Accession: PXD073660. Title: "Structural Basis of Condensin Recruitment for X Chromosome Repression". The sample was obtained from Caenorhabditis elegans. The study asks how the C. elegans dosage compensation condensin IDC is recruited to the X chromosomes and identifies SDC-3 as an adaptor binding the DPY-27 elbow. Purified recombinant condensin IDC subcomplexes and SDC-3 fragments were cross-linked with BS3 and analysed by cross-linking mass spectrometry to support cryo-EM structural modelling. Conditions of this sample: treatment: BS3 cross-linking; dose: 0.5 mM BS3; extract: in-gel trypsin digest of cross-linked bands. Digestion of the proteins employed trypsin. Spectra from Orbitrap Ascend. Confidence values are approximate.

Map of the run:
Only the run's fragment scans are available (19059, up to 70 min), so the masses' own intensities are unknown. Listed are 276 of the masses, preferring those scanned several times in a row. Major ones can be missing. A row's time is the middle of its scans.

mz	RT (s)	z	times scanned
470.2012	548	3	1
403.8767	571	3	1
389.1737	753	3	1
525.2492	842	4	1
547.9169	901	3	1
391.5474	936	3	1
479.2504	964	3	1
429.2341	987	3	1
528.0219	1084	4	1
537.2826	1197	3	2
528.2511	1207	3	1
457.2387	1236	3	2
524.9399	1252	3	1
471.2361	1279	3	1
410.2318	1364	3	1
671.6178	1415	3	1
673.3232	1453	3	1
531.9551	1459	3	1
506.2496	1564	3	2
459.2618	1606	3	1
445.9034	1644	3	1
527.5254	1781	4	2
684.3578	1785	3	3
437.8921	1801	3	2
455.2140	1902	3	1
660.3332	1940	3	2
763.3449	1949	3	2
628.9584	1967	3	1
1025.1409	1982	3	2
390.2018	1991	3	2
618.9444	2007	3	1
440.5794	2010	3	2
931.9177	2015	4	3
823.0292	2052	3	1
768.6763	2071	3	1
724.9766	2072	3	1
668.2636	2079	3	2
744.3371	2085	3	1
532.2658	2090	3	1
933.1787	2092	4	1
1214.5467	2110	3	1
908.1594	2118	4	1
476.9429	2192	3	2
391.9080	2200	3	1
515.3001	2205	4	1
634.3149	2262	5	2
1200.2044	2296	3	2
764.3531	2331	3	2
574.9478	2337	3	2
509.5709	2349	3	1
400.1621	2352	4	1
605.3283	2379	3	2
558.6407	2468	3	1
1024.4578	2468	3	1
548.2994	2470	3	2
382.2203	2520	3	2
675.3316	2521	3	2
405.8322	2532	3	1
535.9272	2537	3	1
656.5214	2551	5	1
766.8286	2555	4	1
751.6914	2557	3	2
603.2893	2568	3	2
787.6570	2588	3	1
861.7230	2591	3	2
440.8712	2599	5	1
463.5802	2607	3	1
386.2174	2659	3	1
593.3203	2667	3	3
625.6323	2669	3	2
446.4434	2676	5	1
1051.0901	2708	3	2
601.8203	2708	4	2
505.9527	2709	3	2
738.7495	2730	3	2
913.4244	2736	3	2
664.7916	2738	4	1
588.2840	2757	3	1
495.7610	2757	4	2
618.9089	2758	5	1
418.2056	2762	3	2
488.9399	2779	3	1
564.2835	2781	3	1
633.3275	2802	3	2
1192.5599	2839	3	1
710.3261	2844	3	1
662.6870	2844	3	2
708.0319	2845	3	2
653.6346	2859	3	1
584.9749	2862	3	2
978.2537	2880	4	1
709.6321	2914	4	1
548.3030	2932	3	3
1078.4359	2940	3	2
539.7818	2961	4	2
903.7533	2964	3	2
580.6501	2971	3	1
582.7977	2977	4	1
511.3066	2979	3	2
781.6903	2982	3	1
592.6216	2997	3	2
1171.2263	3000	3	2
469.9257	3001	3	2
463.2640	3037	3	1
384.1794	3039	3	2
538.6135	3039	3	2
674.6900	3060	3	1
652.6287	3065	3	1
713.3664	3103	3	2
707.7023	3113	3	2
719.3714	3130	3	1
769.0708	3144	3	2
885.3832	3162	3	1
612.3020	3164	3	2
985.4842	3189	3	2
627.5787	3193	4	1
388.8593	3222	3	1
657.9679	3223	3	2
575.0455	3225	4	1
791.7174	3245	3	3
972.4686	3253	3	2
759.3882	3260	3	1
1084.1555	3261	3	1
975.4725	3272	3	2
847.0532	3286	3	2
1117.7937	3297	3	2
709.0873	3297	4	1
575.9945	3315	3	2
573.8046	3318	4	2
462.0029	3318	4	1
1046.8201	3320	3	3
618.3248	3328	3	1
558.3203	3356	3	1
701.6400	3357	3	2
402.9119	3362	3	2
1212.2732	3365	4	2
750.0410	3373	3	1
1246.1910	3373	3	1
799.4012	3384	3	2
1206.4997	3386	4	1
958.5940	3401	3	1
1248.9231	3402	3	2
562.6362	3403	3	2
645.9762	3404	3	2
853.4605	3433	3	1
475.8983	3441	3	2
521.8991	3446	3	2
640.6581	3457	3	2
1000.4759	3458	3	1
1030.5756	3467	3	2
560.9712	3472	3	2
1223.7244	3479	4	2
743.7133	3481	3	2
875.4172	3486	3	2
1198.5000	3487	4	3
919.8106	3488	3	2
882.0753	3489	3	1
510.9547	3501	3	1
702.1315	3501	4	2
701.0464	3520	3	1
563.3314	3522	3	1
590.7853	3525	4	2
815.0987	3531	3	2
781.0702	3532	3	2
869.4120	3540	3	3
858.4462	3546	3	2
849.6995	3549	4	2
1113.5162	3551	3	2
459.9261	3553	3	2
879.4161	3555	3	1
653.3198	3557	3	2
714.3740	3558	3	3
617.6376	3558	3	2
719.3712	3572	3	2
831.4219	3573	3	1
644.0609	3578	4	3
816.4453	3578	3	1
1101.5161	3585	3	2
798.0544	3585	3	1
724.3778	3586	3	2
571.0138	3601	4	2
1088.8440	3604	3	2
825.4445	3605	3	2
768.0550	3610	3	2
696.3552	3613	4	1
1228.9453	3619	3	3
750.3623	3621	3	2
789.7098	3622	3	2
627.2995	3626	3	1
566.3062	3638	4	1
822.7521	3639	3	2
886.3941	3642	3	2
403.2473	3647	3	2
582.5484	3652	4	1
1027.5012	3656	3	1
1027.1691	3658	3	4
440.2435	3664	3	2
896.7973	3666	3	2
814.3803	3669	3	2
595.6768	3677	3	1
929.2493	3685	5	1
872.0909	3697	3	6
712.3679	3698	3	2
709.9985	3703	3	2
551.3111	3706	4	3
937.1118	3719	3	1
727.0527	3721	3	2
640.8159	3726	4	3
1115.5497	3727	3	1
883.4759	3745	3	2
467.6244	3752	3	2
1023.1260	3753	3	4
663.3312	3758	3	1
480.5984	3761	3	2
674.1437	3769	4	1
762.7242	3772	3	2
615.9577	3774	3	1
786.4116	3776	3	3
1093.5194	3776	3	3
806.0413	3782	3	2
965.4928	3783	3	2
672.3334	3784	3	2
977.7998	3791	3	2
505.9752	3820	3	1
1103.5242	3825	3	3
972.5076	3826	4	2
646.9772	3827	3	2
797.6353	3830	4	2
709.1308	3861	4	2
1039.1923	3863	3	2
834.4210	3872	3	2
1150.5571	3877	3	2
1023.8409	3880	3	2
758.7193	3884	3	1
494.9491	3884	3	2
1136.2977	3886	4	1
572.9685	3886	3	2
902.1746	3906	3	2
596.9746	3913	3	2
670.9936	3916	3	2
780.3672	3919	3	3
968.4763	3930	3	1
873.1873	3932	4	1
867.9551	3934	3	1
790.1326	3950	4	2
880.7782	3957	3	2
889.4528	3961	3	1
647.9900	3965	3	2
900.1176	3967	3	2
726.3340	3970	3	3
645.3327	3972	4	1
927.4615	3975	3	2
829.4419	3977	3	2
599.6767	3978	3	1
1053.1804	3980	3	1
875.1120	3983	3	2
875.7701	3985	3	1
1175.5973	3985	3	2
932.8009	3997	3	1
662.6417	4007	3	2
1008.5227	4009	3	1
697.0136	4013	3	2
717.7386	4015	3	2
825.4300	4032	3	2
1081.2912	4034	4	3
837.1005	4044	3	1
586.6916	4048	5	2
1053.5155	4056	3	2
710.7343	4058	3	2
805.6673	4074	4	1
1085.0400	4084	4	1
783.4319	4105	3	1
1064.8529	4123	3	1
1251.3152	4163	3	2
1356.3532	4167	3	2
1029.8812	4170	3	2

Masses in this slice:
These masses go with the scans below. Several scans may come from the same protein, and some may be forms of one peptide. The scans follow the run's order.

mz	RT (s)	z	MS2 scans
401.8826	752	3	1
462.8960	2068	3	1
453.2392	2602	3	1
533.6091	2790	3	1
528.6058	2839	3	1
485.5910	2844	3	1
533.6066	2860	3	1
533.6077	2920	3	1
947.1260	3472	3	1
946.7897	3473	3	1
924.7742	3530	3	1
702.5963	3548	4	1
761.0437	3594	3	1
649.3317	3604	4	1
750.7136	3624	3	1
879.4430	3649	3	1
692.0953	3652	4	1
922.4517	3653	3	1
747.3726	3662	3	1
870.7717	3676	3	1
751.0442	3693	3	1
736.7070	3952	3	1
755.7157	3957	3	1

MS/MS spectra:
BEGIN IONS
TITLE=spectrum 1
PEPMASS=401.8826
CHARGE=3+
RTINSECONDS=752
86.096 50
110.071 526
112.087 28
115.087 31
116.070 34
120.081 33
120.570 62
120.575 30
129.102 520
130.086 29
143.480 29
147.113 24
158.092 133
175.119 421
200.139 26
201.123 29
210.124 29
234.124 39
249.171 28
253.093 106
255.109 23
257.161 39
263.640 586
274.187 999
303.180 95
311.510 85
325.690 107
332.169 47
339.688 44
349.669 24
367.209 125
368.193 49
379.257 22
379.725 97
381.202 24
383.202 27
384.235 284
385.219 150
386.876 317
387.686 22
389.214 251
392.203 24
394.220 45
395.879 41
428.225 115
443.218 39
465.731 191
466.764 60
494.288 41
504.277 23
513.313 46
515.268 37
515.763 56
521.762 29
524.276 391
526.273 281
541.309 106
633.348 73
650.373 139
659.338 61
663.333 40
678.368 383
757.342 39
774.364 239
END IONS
Fragment assignments:
mz,ion
86.10,Imm-L/I
110.07,Imm-H
112.09,Imm-R-NH3
129.10,a1
158.09,y1-NH3
175.12,y1
253.09,HD internal
257.16,y2-NH3
263.64,y4²⁺
274.19,y2
311.51,y7³⁺
332.17,y5²⁺
339.69,b5²⁺
385.22,DRL internal
389.21,y3
395.88,parent-H2O³⁺
428.23,b3
465.73,b7²⁺
466.76,y7²⁺
513.31,a4
515.27,b8²⁺
515.76,y8-NH3²⁺
524.28,y8²⁺
526.27,y4
541.31,b4
650.37,a5
663.33,y5
678.37,b5
Suggested sequence: (cam)-VDRLHHDVR
Probability correct: 0.75

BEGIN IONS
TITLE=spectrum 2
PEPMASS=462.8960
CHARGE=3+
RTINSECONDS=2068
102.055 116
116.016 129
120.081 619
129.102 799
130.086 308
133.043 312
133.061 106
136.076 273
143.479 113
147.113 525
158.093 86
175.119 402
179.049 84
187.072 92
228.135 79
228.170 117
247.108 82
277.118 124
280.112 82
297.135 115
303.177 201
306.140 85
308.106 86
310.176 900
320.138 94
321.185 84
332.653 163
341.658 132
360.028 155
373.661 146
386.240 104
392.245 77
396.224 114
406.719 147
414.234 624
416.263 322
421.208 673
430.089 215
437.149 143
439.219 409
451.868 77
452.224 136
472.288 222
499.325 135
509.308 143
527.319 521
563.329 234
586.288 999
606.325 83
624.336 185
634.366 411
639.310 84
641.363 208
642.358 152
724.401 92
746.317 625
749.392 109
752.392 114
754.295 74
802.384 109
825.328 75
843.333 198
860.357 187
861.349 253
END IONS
Fragment assignments:
mz,ion
102.06,Imm-E
120.08,Imm-F
129.10,y1-H2O
130.09,y1-NH3
133.04,Imm-C(cam)
136.08,Imm-Y
147.11,y1
187.07,GE internal
228.14,LN internal
228.17,b2
277.12,FE internal
280.11,C(cam)F-CO internal
308.11,C(cam)F internal
310.18,y2
321.19,b6²⁺
373.66,y5²⁺
386.24,a4
396.22,b4-H2O
414.23,b4
421.21,y3-H2O
437.15,C(cam)FE internal
439.22,y3
499.33,a5
509.31,b5-H2O
527.32,b5
586.29,y4
624.34,b6-NH3
641.36,b6
746.32,y5
843.33,y6-NH3
860.36,y6
Suggested sequence: KVGELNC(cam)FEYK
Probability correct: 0.99

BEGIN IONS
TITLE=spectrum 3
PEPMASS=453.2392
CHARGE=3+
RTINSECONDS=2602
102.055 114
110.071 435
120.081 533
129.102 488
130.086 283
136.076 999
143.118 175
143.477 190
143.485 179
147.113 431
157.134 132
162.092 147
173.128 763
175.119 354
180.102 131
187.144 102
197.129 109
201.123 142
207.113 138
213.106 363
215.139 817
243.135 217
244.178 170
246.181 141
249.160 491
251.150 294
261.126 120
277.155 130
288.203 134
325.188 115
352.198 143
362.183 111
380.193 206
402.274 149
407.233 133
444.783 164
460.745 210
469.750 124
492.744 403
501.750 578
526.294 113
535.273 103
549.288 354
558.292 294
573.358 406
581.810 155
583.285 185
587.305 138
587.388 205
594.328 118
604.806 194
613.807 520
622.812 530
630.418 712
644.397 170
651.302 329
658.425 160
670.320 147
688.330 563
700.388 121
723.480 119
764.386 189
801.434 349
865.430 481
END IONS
Fragment assignments:
mz,ion
102.06,Imm-E
110.07,Imm-H
129.10,y1-H2O
130.09,y1-NH3
147.11,y1
215.14,a2
243.14,b2
352.20,IHT internal
362.18,EIH-H2O internal
380.19,EIH internal
407.23,y3
469.75,y8-CH4SO²⁺
492.74,y8-H2O²⁺
501.75,y8²⁺
526.29,y9-CH4SO²⁺
549.29,y9-H2O²⁺
558.29,y9²⁺
587.31,y5-CH4SO
594.33,b5
613.81,y10-H2O²⁺
622.81,y10²⁺
651.30,y5
700.39,y6-CH4SO
764.39,y6
801.43,y7-CH4SO
865.43,y7
Suggested sequence: LEIHTIEDM(ox)IK
Probability correct: 0.99

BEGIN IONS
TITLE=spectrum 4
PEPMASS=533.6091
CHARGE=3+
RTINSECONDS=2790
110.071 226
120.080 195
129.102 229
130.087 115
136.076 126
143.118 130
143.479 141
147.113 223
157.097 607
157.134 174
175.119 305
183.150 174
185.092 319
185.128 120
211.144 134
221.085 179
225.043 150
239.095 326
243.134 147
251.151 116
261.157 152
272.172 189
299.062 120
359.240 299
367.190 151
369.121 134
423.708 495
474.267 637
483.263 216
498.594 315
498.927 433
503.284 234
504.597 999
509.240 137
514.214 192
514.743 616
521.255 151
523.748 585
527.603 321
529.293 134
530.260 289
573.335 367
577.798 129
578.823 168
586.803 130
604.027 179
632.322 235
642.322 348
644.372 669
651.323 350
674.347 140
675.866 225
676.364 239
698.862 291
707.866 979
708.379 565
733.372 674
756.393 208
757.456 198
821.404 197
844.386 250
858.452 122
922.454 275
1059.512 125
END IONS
Fragment assignments:
mz,ion
110.07,Imm-H
129.10,y1-H2O
130.09,y1-NH3
147.11,y1
157.10,a2
185.09,b2
504.60,y12³⁺
521.26,y8-H2O²⁺
527.60,parent-H2O³⁺
530.26,y8²⁺
577.80,y9-H2O²⁺
586.80,y9²⁺
642.32,y10-H2O²⁺
651.32,y10²⁺
675.87,y11-CH4SO²⁺
676.36,y11-CH4SO²⁺ M+1
698.86,y11-H2O²⁺
707.87,y11²⁺
756.39,y12²⁺
821.40,y6
858.45,y7-CH4SO
922.45,y7
1059.51,y8
Suggested sequence: SPLEIHTIE(cam)DM(ox)IK
Probability correct: 0.35
Alternatives: SPLEIHTIED(cam)M(ox)IK 0.35

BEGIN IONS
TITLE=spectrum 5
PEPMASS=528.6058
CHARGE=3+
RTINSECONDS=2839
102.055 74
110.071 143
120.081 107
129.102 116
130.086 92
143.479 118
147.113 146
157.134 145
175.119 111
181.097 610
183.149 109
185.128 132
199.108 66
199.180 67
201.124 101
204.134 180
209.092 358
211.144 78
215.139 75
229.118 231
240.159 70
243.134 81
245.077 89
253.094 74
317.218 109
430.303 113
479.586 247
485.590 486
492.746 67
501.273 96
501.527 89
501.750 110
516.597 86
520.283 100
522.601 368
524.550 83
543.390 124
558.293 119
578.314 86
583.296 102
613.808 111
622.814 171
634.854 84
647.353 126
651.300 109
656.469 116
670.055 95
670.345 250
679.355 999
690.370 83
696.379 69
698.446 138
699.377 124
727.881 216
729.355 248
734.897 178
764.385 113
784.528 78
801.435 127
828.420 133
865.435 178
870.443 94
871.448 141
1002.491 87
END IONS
Relative to scan 3, this peptide measures about 226.10 Da heavier. The peaks in common include scan 3's y1, y5, y6, y7, y8²⁺, y9²⁺ and y10²⁺.
Fragment assignments:
mz,ion
102.06,a1
110.07,Imm-H
129.10,y1-H2O
130.09,y1-NH3
147.11,y1
199.11,a2
209.09,b2-H2O
485.59,y12³⁺
492.75,y8-H2O²⁺
501.75,y8²⁺
522.60,parent-H2O³⁺
558.29,y9²⁺
613.81,y10-H2O²⁺
622.81,y10²⁺
647.35,y11-CH4SO²⁺
651.30,y5
670.35,y11-H2O²⁺
679.36,y11²⁺
727.88,y12²⁺
764.39,y6
801.44,y7-CH4SO
865.44,y7
1002.49,y8
Suggested sequence: (ac)-SPLEIHTIEDM(ox)IK
Probability correct: 0.90

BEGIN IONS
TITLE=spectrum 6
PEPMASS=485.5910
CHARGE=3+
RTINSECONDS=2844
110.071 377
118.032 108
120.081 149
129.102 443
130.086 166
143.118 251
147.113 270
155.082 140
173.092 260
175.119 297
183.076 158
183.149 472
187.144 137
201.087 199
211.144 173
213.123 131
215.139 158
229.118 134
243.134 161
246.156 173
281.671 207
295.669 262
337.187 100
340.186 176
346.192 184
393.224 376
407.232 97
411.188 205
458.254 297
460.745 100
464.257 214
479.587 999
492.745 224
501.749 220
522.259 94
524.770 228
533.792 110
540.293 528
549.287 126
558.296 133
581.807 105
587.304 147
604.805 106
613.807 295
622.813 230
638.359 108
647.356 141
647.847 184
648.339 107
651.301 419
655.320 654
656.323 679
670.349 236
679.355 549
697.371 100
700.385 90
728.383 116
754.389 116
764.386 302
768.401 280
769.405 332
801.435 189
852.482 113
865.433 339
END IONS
Against scan 3, this peptide measures about 97.06 Da heavier. The peaks in common include that scan's y1, y3, y5, y6, y7, y8²⁺, y9²⁺ and y10²⁺. Moved by the same mass: scan 3's b2 to 340.19 (b3 here).
Fragment assignments:
mz,ion
110.07,Imm-H
129.10,y1-H2O
130.09,y1-NH3
147.11,y1
183.15,a2
187.14,TI-CO internal
211.14,b2
215.14,TI internal
243.13,LE internal
295.67,b5²⁺
337.19,b6-H2O²⁺
340.19,b3
346.19,b6²⁺
407.23,y3
458.25,b8-H2O²⁺
464.26,parent-CH4SO³⁺
479.59,parent-H2O³⁺
492.75,y8-H2O²⁺
501.75,y8²⁺
522.26,y4
524.77,b9²⁺
549.29,y9-H2O²⁺
558.30,y9²⁺
587.30,y5-CH4SO
613.81,y10-H2O²⁺
622.81,y10²⁺
647.36,y11-CH4SO²⁺
651.30,y5
670.35,y11-H2O²⁺
679.36,y11²⁺
700.39,y6-CH4SO
764.39,y6
801.44,y7-CH4SO
865.43,y7
Suggested sequence: PLEIHTIEDM(ox)IK
Probability correct: 0.99

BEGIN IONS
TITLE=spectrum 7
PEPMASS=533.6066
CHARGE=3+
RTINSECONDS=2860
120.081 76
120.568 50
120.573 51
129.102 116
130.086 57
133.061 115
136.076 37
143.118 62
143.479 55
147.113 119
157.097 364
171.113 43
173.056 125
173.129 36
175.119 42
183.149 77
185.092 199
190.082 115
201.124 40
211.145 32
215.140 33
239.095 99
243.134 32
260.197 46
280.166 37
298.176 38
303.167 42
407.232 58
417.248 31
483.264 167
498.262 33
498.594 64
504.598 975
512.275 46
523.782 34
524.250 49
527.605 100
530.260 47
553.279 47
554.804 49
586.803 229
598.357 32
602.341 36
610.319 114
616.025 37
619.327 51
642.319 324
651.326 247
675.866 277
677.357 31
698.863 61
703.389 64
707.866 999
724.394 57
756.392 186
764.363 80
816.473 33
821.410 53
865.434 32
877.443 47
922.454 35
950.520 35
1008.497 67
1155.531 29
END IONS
Fragment assignments:
mz,ion
129.10,y1-H2O
130.09,y1-NH3
147.11,y1
157.10,a2
183.15,PL-CO internal
185.09,b2
211.15,PL internal
215.14,TI internal
243.13,LE internal
260.20,y2
280.17,b3-H2O
298.18,b3
407.23,y3
498.26,y8-CH4SO²⁺
504.60,y12³⁺
512.28,parent-CH4SO³⁺
527.61,parent-H2O³⁺
530.26,y8²⁺
554.80,y9-CH4SO²⁺
586.80,y9²⁺
619.33,y10-CH4SO²⁺
642.32,y10-H2O²⁺
651.33,y10²⁺
675.87,y11-CH4SO²⁺
677.36,b6
698.86,y11-H2O²⁺
707.87,y11²⁺
724.39,y12-CH4SO²⁺
756.39,y12²⁺
821.41,y6
922.45,y7
Suggested sequence: SPLEIHTIED(cam)M(ox)IK
Probability correct: 0.35
Alternatives: SPLEIHTIE(cam)DM(ox)IK 0.35

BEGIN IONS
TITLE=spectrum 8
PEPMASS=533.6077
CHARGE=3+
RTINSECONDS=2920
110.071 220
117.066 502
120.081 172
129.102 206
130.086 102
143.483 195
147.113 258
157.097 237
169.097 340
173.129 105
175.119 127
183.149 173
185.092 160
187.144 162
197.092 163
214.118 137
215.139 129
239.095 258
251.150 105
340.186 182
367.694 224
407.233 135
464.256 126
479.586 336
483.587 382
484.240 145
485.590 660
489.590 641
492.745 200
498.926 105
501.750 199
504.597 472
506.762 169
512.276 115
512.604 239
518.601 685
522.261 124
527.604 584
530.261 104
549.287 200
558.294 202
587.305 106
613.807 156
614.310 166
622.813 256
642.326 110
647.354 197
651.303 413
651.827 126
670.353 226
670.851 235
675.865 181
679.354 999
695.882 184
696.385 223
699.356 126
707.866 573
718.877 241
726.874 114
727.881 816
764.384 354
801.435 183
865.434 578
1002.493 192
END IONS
Relative to scan 5, this peptide measures about 15.01 Da heavier. Recurring here: that scan's y7, y8, y8²⁺, y9²⁺, y10²⁺, y11²⁺, y12²⁺ and y12³⁺.
Fragment assignments:
mz,ion
110.07,Imm-H
117.07,a1
129.10,y1-H2O
130.09,y1-NH3
147.11,y1
187.14,TI-CO internal
214.12,a2
215.14,TI internal
251.15,IH internal
340.19,PLE internal
367.69,b6²⁺
407.23,y3
484.24,b4
485.59,y12³⁺
492.75,y8-H2O²⁺
501.75,y8²⁺
512.28,parent-CH4SO³⁺
522.26,y4
527.60,parent-H2O³⁺
549.29,y9-H2O²⁺
558.29,y9²⁺
587.31,y5-CH4SO
613.81,y10-H2O²⁺
614.31,y10-H2O²⁺ M+1
622.81,y10²⁺
647.35,y11-CH4SO²⁺
651.30,y5
670.35,y11-H2O²⁺
670.85,y11-H2O²⁺ M+1
679.35,y11²⁺
695.88,y12-CH4SO²⁺
696.39,y12-CH4SO²⁺ M+1
718.88,y12-H2O²⁺
727.88,y12²⁺
764.38,y6
801.44,y7-CH4SO
865.43,y7
1002.49,y8
Suggested sequence: (cam)-SPLEIHTIEDM(ox)IK
Probability correct: 0.65

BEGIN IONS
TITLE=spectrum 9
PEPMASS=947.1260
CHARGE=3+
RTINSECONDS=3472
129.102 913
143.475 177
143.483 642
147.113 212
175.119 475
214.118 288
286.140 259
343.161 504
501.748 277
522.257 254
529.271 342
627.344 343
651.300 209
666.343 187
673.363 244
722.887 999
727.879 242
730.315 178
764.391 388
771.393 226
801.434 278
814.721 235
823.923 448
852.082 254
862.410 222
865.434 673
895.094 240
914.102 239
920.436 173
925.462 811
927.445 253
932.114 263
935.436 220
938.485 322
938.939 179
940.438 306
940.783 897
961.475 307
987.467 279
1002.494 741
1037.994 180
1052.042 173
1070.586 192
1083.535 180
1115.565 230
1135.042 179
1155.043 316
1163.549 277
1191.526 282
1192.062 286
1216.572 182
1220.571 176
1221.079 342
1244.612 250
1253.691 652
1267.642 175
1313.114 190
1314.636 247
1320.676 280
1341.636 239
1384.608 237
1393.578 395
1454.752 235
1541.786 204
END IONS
Fragment assignments: none made
Suggested sequence: unidentified

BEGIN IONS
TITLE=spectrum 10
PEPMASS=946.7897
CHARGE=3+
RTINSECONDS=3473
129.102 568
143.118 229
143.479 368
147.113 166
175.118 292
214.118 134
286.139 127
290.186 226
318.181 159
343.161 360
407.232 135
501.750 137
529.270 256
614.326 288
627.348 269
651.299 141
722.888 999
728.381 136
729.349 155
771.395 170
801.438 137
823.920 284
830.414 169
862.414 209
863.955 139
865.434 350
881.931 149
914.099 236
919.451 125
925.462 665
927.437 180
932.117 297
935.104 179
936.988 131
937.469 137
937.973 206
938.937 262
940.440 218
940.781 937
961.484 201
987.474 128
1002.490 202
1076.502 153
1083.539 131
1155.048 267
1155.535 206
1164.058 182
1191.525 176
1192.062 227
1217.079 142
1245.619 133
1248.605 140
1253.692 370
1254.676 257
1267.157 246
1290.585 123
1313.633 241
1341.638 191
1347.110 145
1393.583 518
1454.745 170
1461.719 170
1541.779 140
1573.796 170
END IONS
Against scan 6, this peptide measures about 1383.60 Da heavier. Shared peaks include scan 6's y1, y3, y5, y7 and y8²⁺. Shifted by that mass, divided by the ion's charge: that scan's b5²⁺ to 987.47 (b16²⁺ here).
Fragment assignments:
mz,ion
129.10,a1
147.11,y1
214.12,b2
343.16,b3
407.23,y3
501.75,y8²⁺
651.30,y5
771.40,y13²⁺
801.44,y7-CH4SO
865.43,y7
925.46,parent-CH4SO³⁺
940.78,parent-H2O³⁺
987.47,b16²⁺
1002.49,y8
1192.06,y19²⁺
1248.61,y20²⁺
1341.64,y22²⁺
1454.75,y12
1541.78,y13
Suggested sequence: (cam)-VGELNC(cam)FEYKSPLEIHTIEDM(ox)IK
Probability correct: 0.65
Alternatives: VGELNC(cam)FEYK(cam)SPLEIHTIEDM(ox)IK 0.05

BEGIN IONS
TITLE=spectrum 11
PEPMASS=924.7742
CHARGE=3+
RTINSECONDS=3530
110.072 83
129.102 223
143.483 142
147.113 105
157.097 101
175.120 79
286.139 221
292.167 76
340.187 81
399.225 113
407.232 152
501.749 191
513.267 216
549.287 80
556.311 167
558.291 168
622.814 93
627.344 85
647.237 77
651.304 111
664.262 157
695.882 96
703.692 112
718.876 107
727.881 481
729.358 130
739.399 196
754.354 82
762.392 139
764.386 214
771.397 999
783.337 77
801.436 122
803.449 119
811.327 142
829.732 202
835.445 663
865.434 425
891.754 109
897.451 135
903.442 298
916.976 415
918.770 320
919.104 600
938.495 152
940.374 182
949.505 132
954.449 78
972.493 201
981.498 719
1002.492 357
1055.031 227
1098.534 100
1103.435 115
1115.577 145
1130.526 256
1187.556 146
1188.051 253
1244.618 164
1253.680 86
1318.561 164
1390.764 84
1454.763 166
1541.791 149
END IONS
Compared with scan 6, this peptide measures about 1317.55 Da heavier. Shared peaks include that scan's y1, y3, y5, y6, y7, y8²⁺, y9²⁺ and y10²⁺. Moved by the same mass, divided by the ion's charge: that scan's b5²⁺ to 954.45 (b16²⁺ here).
Fragment assignments:
mz,ion
110.07,Imm-H
129.10,a2
147.11,y1
157.10,b2
286.14,b3
292.17,YK internal
340.19,PLE internal
399.23,b4
407.23,y3
501.75,y8²⁺
513.27,b5
549.29,y9-H2O²⁺
558.29,y9²⁺
622.81,y10²⁺
647.24,b6-NH3
651.30,y5
664.26,b6
695.88,y12-CH4SO²⁺
718.88,y12-H2O²⁺
727.88,y12²⁺
739.40,y13-CH4SO²⁺
762.39,y13-H2O²⁺
764.39,y6
771.40,y13²⁺
783.34,a7
801.44,y7-CH4SO
803.45,y14-CH4SO²⁺
811.33,b7
829.73,y20³⁺
835.45,y14²⁺
865.43,y7
891.75,y22³⁺
903.44,parent-CH4SO³⁺
916.98,y15²⁺
918.77,parent-H2O³⁺
919.10,parent-NH3³⁺
938.50,y8-CH4SO
940.37,b8
949.51,y16-CH4SO²⁺
954.45,b16²⁺
972.49,y16-H2O²⁺
981.50,y16²⁺
1002.49,y8
1055.03,y17²⁺
1098.53,y18-CH4SO²⁺
1103.44,b9
1115.58,y9
1130.53,y18²⁺
1187.56,y19²⁺
1188.05,y19²⁺ M+1
1244.62,y10
1318.56,b11
1390.76,y12-CH4SO
1454.76,y12
1541.79,y13
Suggested sequence: VGELNC(triox)FEYKSPLEIHTIEDM(ox)IK
Probability correct: 0.90

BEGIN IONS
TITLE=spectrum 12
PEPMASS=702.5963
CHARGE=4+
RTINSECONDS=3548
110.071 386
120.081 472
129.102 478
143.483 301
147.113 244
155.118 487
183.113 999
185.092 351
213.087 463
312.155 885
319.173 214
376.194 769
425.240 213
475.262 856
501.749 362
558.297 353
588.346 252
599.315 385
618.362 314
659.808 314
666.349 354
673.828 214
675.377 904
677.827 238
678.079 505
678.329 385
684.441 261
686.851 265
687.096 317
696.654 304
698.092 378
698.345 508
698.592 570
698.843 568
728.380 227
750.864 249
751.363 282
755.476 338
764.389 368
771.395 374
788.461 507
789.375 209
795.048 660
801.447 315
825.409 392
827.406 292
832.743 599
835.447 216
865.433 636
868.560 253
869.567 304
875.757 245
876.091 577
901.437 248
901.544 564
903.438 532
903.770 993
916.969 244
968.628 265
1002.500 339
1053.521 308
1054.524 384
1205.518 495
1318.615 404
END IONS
Compared with scan 11, the neutral mass is about 35.06 Da heavier. Shared peaks include scan 11's y6, y7, y8, y8²⁺, y9²⁺, y13²⁺, y14²⁺ and y15²⁺.
Fragment assignments:
mz,ion
110.07,Imm-H
120.08,Imm-F
129.10,y1-H2O
147.11,y1
155.12,a2
183.11,b2
312.16,b3
425.24,b4
501.75,y8²⁺
558.30,y9²⁺
698.09,parent-H2O⁴⁺
698.35,parent-NH3⁴⁺
698.59,parent-NH3⁴⁺ M+1
698.84,parent-NH3⁴⁺ M+2
764.39,y6
771.40,y13²⁺
795.05,y19³⁺
832.74,y20³⁺
835.45,y14²⁺
865.43,y7
875.76,y21³⁺
876.09,y21³⁺ M+1
903.44,b15²⁺
916.97,y15²⁺
1002.50,y8
Suggested sequence: (+26)-VGELNC(cam)FEYKSPLEIHTIEDM(ox)IK
Probability correct: 0.85

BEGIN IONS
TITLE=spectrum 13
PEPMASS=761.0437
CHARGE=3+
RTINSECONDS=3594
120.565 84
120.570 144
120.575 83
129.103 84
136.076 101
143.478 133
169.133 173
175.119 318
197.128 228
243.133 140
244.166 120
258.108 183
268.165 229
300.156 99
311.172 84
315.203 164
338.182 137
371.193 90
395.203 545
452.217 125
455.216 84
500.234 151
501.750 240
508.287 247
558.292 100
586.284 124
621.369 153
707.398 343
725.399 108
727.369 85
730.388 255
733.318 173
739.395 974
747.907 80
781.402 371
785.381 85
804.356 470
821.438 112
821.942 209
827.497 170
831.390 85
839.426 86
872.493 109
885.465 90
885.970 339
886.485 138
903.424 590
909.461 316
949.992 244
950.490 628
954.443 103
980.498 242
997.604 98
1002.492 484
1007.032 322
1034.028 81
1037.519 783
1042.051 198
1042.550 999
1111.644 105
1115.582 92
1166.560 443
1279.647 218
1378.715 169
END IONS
Fragment assignments: none made
Suggested sequence: unidentified

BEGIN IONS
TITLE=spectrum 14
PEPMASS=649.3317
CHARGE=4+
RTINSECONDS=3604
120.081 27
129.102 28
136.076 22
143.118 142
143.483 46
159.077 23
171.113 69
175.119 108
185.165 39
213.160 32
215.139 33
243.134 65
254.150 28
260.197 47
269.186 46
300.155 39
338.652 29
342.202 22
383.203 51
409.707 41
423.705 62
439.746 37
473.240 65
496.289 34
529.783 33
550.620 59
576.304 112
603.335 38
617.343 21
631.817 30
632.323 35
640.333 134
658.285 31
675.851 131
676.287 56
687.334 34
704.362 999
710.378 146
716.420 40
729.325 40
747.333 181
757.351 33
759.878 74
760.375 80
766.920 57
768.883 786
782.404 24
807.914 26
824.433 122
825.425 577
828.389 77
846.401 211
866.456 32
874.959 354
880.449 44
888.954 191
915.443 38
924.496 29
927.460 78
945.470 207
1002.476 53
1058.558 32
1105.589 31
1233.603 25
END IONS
Fragment assignments:
mz,ion
136.08,Imm-Y
143.12,AV-CO internal
159.08,b2
171.11,AV internal
175.12,y1
185.17,VL-CO internal
213.16,VL internal
215.14,LE-CO internal
243.13,LE internal
254.15,b3-H2O
300.16,LEG internal
342.20,VLE internal
383.20,y6²⁺
439.75,y7²⁺
496.29,y8²⁺
550.62,y14³⁺
576.30,y9²⁺
631.82,y10-NH3²⁺
632.32,y10-NH3²⁺ M+1
640.33,y10²⁺
658.29,b6-H2O
675.85,y11²⁺
704.36,y12²⁺
729.33,b7-H2O
747.33,b7
759.88,y13-H2O²⁺
760.38,y13-NH3²⁺
768.88,y13²⁺
782.40,b8-CH4SO
825.43,y14²⁺
828.39,b8-H2O
846.40,b8
874.96,y15²⁺
924.50,y16²⁺
927.46,b9-H2O
945.47,b9
1058.56,b10
Suggested sequence: ASIQEM(ox)AVVLEGAQC(cam)IIGYRVDR
Probability correct: 0.99

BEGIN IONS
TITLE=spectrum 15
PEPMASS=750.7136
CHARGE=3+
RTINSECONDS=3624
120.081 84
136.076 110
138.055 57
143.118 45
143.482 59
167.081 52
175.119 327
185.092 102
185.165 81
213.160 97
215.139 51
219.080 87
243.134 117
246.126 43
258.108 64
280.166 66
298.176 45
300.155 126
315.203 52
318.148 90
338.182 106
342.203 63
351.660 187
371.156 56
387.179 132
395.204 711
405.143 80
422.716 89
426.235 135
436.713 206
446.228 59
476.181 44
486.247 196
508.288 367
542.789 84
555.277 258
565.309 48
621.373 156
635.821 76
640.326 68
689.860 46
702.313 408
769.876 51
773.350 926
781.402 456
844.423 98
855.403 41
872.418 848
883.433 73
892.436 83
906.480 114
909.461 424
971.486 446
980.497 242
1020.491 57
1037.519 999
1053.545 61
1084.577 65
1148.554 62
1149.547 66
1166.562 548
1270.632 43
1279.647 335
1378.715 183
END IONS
Fragment assignments:
mz,ion
136.08,Imm-Y
167.08,b2-H2O
175.12,y1
185.09,b2
185.17,VL-CO internal
213.16,VL internal
215.14,LE-CO internal
219.08,M(ox)A internal
243.13,LE internal
258.11,QE internal
280.17,b3-H2O
298.18,b3
300.16,LEG internal
318.15,M(ox)AV internal
338.18,y2
342.20,VLE internal
395.20,y3
405.14,QEM(ox) internal
426.24,b4
476.18,QEM(ox)A internal
508.29,y4
555.28,b5
621.37,y5
640.33,y11²⁺
689.86,y12²⁺
702.31,b6
773.35,b7
781.40,y6
844.42,a8
872.42,b8
892.44,y7-NH3
909.46,y7
971.49,b9
980.50,y8
1020.49,y9-NH3
1037.52,y9
1084.58,b10
1148.55,y10-H2O
1149.55,y10-H2O M+1
1166.56,y10
1270.63,b12
1279.65,y11
1378.72,y12
Suggested sequence: (+26)-ASIQEM(ox)AVVLEGAQC(cam)IIGYR
Probability correct: 0.50

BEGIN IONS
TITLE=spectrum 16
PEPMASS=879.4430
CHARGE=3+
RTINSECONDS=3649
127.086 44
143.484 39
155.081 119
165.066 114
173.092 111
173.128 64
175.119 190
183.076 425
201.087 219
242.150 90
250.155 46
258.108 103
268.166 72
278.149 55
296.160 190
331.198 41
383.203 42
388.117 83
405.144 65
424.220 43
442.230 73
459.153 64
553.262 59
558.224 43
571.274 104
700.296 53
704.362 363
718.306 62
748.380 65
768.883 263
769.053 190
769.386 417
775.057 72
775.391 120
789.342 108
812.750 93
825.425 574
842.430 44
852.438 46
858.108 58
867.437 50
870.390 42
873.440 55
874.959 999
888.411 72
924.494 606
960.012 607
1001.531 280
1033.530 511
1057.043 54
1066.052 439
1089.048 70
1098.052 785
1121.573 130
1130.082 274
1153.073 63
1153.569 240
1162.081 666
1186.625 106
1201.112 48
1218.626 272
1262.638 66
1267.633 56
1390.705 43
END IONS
Compared with scan 14, the neutral mass is about 42.01 Da heavier. Recurring here: scan 14's y1, y6²⁺, y12²⁺, y13²⁺, y14²⁺, y15²⁺ and y16²⁺. Moved by the same mass: scan 14's b2 to 201.09, b7 to 789.34, b8 to 888.41.
Fragment assignments:
mz,ion
173.09,a2
175.12,y1
183.08,b2-H2O
201.09,b2
242.15,IQ internal
258.11,QE internal
296.16,b3-H2O
383.20,y6²⁺
405.14,QEM(ox) internal
424.22,b4-H2O
442.23,b4
553.26,b5-H2O
571.27,b5
700.30,b6-H2O
704.36,y12²⁺
718.31,b6
748.38,y6-NH3
768.88,y13²⁺
769.39,y13²⁺ M+1
775.06,y20³⁺
775.39,y20³⁺ M+1
789.34,b7
812.75,y21³⁺
825.43,y14²⁺
858.11,parent-CH4SO³⁺
873.44,parent-H2O³⁺
874.96,y15²⁺
888.41,b8
924.49,y16²⁺
960.01,y17²⁺
1001.53,y18-CH4SO²⁺
1033.53,y18²⁺
1066.05,y19-CH4SO²⁺
1089.05,y19-H2O²⁺
1098.05,y19²⁺
1130.08,y20-CH4SO²⁺
1153.07,y20-H2O²⁺
1153.57,y20-NH3²⁺
1162.08,y20²⁺
1186.63,y21-CH4SO²⁺
1218.63,y21²⁺
1262.64,y10-NH3
Suggested sequence: (ac)-ASIQEM(ox)AVVLEGAQC(cam)IIGYRVDR
Probability correct: 0.75

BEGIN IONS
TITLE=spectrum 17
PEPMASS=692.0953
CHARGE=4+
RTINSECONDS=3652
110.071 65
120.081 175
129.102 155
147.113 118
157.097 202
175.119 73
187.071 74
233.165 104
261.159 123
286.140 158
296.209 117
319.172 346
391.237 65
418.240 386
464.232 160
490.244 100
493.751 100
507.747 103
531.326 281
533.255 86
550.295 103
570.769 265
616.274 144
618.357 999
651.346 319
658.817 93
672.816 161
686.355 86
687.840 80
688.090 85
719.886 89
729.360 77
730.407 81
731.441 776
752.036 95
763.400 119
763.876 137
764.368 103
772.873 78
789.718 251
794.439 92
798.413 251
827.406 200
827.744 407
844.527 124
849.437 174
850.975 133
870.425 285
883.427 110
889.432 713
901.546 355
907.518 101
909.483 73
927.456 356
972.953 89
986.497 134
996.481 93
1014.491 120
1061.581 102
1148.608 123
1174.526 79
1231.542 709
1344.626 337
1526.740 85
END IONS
Relative to scan 11, this peptide measures about 6.95 Da lighter. Recurring here: that scan's b2, b3 and y1. Moved by the same mass, divided by the ion's charge: scan 11's y20³⁺ to 827.41, y22³⁺ to 889.43.
Fragment assignments:
mz,ion
110.07,Imm-H
120.08,Imm-F
129.10,a2
147.11,y1
157.10,b2
286.14,b3
391.24,y3
493.75,y8²⁺
550.30,y9²⁺
687.84,parent-NH3⁴⁺
688.09,parent-NH3⁴⁺ M+1
719.89,y12²⁺
763.40,y13²⁺
789.72,y19³⁺
827.41,y20³⁺
827.74,y20³⁺ M+1
849.44,y7
870.43,y21³⁺
889.43,y22³⁺
986.50,y8
Suggested sequence: VGELNC(cam)FEYKSPLEIHTIEDMIK
Probability correct: 0.99

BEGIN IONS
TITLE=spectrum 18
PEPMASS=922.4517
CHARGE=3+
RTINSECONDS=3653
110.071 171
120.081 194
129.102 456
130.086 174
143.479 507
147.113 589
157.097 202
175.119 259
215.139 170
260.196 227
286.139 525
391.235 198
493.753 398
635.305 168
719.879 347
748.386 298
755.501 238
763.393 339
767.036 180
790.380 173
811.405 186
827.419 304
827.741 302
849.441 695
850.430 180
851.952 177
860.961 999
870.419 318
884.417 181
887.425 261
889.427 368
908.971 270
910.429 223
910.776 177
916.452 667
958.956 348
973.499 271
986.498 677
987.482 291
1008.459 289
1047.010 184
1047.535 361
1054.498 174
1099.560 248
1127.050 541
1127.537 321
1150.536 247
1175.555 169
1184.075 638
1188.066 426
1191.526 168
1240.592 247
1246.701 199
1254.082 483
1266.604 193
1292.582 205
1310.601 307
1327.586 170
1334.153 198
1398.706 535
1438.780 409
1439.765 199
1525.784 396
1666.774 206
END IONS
Same neutral mass as scan 17, at another charge and at about the same time. Shared peaks include scan 17's y3, y7, y8, y8²⁺, y12²⁺, y13²⁺, y21³⁺ and y22³⁺.
Fragment assignments:
mz,ion
110.07,Imm-H
120.08,Imm-F
129.10,a2
130.09,y1-NH3
147.11,y1
157.10,b2
215.14,TI internal
260.20,y2
286.14,b3
391.24,y3
493.75,y8²⁺
635.31,y5
719.88,y12²⁺
748.39,y6
763.39,y13²⁺
849.44,y7
870.42,y21³⁺
889.43,y22³⁺
908.97,y15²⁺
916.45,parent-H2O³⁺
958.96,b16²⁺
973.50,y16²⁺
986.50,y8
1099.56,y9
1127.05,y18²⁺
1175.56,y19-NH3²⁺
1184.08,y19²⁺
1188.07,b20²⁺
1240.59,y20²⁺
1327.59,b11
1438.78,y12
1525.78,y13
1666.77,b14
Suggested sequence: VGELNC(cam)FEYKSPLEIHTIEDMIK
Probability correct: 0.99

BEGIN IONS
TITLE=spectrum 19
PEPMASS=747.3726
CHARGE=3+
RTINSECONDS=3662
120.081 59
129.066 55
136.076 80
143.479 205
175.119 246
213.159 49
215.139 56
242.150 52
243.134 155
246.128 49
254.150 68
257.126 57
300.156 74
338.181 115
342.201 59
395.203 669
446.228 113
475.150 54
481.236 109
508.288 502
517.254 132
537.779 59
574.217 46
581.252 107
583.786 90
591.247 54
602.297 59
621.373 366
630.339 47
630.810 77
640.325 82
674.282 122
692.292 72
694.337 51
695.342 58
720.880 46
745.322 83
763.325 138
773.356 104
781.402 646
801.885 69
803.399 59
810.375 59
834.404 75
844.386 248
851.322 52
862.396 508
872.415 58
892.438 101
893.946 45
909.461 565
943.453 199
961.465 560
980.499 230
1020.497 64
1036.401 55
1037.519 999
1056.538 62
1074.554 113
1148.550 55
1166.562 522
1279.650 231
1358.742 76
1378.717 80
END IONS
Fragment assignments:
mz,ion
129.07,GA internal
136.08,Imm-Y
175.12,y1
213.16,VL internal
215.14,LE-CO internal
242.15,IQ internal
243.13,LE internal
254.15,b3-H2O
257.13,GAQ internal
300.16,LEG internal
338.18,y2
342.20,VLE internal
395.20,y3
508.29,y4
583.79,y10²⁺
621.37,y5
640.33,y11²⁺
674.28,b6-H2O
692.29,b6
745.32,b7-H2O
763.33,b7
781.40,y6
834.40,a8
844.39,b8-H2O
862.40,b8
892.44,y7-NH3
909.46,y7
943.45,b9-H2O
961.47,b9
980.50,y8
1020.50,y9-NH3
1037.52,y9
1056.54,b10-H2O
1074.55,b10
1148.55,y10-H2O
1166.56,y10
1279.65,y11
1378.72,y12
Suggested sequence: ASIQEM(diox)AVVLEGAQC(cam)IIGYR
Probability correct: 0.85

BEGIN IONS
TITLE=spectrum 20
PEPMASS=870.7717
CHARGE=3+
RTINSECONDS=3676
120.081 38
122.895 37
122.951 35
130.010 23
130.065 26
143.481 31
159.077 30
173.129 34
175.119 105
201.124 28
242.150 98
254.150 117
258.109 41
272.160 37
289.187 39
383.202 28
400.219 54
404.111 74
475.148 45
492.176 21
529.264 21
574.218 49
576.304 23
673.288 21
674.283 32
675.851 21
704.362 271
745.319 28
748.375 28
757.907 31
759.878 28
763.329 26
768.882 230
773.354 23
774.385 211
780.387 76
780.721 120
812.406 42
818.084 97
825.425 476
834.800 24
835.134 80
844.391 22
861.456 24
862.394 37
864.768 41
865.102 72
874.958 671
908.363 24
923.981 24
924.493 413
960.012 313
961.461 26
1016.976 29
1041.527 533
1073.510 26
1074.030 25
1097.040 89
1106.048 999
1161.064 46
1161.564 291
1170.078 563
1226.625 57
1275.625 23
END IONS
Compared with scan 19, this peptide measures about 370.20 Da heavier. The peaks in common include that scan's b7, b8, b9 and y1. Moved by the same mass, divided by the ion's charge: scan 19's y10²⁺ to 768.88 (y13²⁺ here), y11²⁺ to 825.43 (y14²⁺ here).
Fragment assignments:
mz,ion
159.08,b2
173.13,SI-CO internal
175.12,y1
201.12,SI internal
242.15,IQ internal
254.15,b3-H2O
258.11,QE internal
272.16,b3
383.20,y6²⁺
400.22,b4
492.18,QEM(diox)A internal
529.26,b5
576.30,y9²⁺
674.28,b6-H2O
675.85,y11²⁺
704.36,y12²⁺
745.32,b7-H2O
748.38,y6-NH3
759.88,y13-H2O²⁺
763.33,b7
768.88,y13²⁺
780.39,y20³⁺
780.72,y20³⁺ M+1
818.08,y21³⁺
825.43,y14²⁺
844.39,b8-H2O
861.46,y7-NH3
862.39,b8
864.77,parent-H2O³⁺
865.10,parent-NH3³⁺
874.96,y15²⁺
924.49,y16²⁺
960.01,y17²⁺
961.46,b9
1041.53,y18²⁺
1097.04,y19-H2O²⁺
1106.05,y19²⁺
1161.56,y20-NH3²⁺
1170.08,y20²⁺
1226.63,y21²⁺
Suggested sequence: ASIQEM(diox)AVVLEGAQC(cam)IIGYRVDR
Probability correct: 0.90

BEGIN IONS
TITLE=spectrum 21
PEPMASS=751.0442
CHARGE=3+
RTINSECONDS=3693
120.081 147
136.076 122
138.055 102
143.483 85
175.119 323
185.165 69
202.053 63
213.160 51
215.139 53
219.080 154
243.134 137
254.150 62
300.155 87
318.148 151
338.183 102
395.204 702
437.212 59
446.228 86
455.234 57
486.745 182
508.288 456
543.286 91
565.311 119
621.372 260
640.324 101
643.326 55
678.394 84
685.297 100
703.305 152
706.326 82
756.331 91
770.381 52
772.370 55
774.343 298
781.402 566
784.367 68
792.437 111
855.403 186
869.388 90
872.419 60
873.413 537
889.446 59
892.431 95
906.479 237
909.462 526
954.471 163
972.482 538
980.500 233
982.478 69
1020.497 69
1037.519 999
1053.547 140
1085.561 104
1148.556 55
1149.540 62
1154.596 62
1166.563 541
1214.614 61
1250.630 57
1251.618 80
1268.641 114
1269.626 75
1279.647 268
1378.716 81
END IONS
Fragment assignments: none made
Suggested sequence: no reliable match

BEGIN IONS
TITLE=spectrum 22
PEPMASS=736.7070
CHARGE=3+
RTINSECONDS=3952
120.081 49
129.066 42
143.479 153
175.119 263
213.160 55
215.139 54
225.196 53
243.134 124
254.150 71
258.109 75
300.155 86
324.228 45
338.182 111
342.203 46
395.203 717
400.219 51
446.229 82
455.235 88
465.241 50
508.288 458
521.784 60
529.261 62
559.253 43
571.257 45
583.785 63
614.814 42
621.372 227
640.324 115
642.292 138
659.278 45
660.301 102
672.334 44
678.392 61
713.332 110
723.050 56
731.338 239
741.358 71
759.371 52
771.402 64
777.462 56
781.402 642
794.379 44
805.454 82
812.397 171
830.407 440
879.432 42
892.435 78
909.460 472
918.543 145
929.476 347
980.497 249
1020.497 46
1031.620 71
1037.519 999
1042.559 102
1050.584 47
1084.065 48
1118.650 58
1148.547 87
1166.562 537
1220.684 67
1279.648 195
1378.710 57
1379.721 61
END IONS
Against scan 19, this peptide measures about 32.00 Da lighter. Recurring here: scan 19's y7, y8, y9, y10, y10²⁺, y11, y11²⁺ and y12. Moved by the same mass: that scan's b6 to 660.30, b7 to 731.34, b8 to 830.41, b9 to 929.48, b10 to 1042.56.
Fragment assignments:
mz,ion
129.07,GA internal
175.12,y1
213.16,VL internal
215.14,LE-CO internal
243.13,LE internal
254.15,b3-H2O
258.11,QE internal
300.16,LEG internal
338.18,y2
342.20,VLE internal
395.20,y3
400.22,b4
455.24,y7²⁺
508.29,y4
529.26,b5
583.79,y10²⁺
621.37,y5
640.32,y11²⁺
642.29,b6-H2O
660.30,b6
713.33,b7-H2O
731.34,b7
781.40,y6
812.40,b8-H2O
830.41,b8
892.44,y7-NH3
909.46,y7
929.48,b9
980.50,y8
1020.50,y9-NH3
1037.52,y9
1042.56,b10
1148.55,y10-H2O
1166.56,y10
1279.65,y11
1378.71,y12
1379.72,y12 M+1
Suggested sequence: ASIQEMAVVLEGAQC(cam)IIGYR
Probability correct: 0.99

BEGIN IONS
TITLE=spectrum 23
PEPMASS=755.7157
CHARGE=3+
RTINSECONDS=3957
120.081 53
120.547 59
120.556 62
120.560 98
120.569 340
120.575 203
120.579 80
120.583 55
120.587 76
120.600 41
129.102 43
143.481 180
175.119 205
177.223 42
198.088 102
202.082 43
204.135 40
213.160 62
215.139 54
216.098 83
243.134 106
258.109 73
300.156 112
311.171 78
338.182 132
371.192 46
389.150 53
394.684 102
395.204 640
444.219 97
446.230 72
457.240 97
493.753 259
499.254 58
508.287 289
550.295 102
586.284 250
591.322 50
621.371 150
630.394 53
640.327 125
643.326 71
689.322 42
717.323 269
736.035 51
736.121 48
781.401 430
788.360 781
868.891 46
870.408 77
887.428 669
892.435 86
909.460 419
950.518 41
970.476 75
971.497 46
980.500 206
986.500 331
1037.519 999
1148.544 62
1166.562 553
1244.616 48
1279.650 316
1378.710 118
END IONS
Fragment assignments:
mz,ion
175.12,y1
198.09,b2-H2O
213.16,VL internal
215.14,LE-CO internal
216.10,b2
243.13,LE internal
258.11,QE internal
300.16,LEG internal
311.17,b3-H2O
338.18,y2
371.19,IQE internal
389.15,QEM internal
395.20,y3
457.24,b4
508.29,y4
586.28,b5
621.37,y5
640.33,y11²⁺
717.32,b6
781.40,y6
788.36,b7
870.41,b8-NH3
887.43,b8
892.44,y7-NH3
909.46,y7
980.50,y8
986.50,b9
1037.52,y9
1148.54,y10-H2O
1166.56,y10
1279.65,y11
1378.71,y12
Suggested sequence: (cam)-ASIQEMAVVLEGAQC(cam)IIGYR
Probability correct: 0.35

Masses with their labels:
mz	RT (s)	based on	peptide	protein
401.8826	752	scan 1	(cam)-VDRLHHDVR (uncertain)	dpy-26, if the peptide is right
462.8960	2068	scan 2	KVGELNC(cam)FEYK	dpy-26
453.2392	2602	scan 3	LEIHTIEDM(ox)IK	dpy-26
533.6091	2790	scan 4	SPLEIHTIE(cam)DM(ox)IK (only a guess)	dpy-26, if the peptide is right
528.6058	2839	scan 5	(ac)-SPLEIHTIEDM(ox)IK	dpy-26
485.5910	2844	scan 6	PLEIHTIEDM(ox)IK	dpy-26
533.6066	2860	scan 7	SPLEIHTIED(cam)M(ox)IK (only a guess)	dpy-26, if the peptide is right
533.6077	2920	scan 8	(cam)-SPLEIHTIEDM(ox)IK (uncertain)	dpy-26, if the peptide is right
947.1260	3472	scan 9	unassigned	-
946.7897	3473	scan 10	(cam)-VGELNC(cam)FEYKSPLEIHTIEDM(ox)IK (uncertain)	dpy-26, if the peptide is right
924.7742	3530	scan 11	VGELNC(triox)FEYKSPLEIHTIEDM(ox)IK	dpy-26
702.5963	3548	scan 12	(+26)-VGELNC(cam)FEYKSPLEIHTIEDM(ox)IK	dpy-26
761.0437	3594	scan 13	unassigned	-
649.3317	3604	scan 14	ASIQEM(ox)AVVLEGAQC(cam)IIGYRVDR	dpy-26
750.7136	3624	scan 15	(+26)-ASIQEM(ox)AVVLEGAQC(cam)IIGYR (only a guess)	dpy-26, if the peptide is right
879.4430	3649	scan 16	(ac)-ASIQEM(ox)AVVLEGAQC(cam)IIGYRVDR (uncertain)	dpy-26, if the peptide is right
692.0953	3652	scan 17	VGELNC(cam)FEYKSPLEIHTIEDMIK	dpy-26
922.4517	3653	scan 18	VGELNC(cam)FEYKSPLEIHTIEDMIK	dpy-26
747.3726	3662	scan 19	ASIQEM(diox)AVVLEGAQC(cam)IIGYR	dpy-26
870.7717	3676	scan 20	ASIQEM(diox)AVVLEGAQC(cam)IIGYRVDR	dpy-26
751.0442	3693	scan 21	unassigned	-
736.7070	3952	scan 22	ASIQEMAVVLEGAQC(cam)IIGYR	dpy-26
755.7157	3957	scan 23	(cam)-ASIQEMAVVLEGAQC(cam)IIGYR (only a guess)	dpy-26, if the peptide is right

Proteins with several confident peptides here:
- Scans 2, 3, 5, 6, 11, 12, 14, 17, 18, 19, 20 and 22: 7 peptides of Condensin complex subunit dpy-26 (dpy-26, G5EGE9). These scans cover residues 66-89 and 92-114 of its 1263 residues. Scans 1, 4, 7, 8, 10, 15, 16 and 23 may belong here too.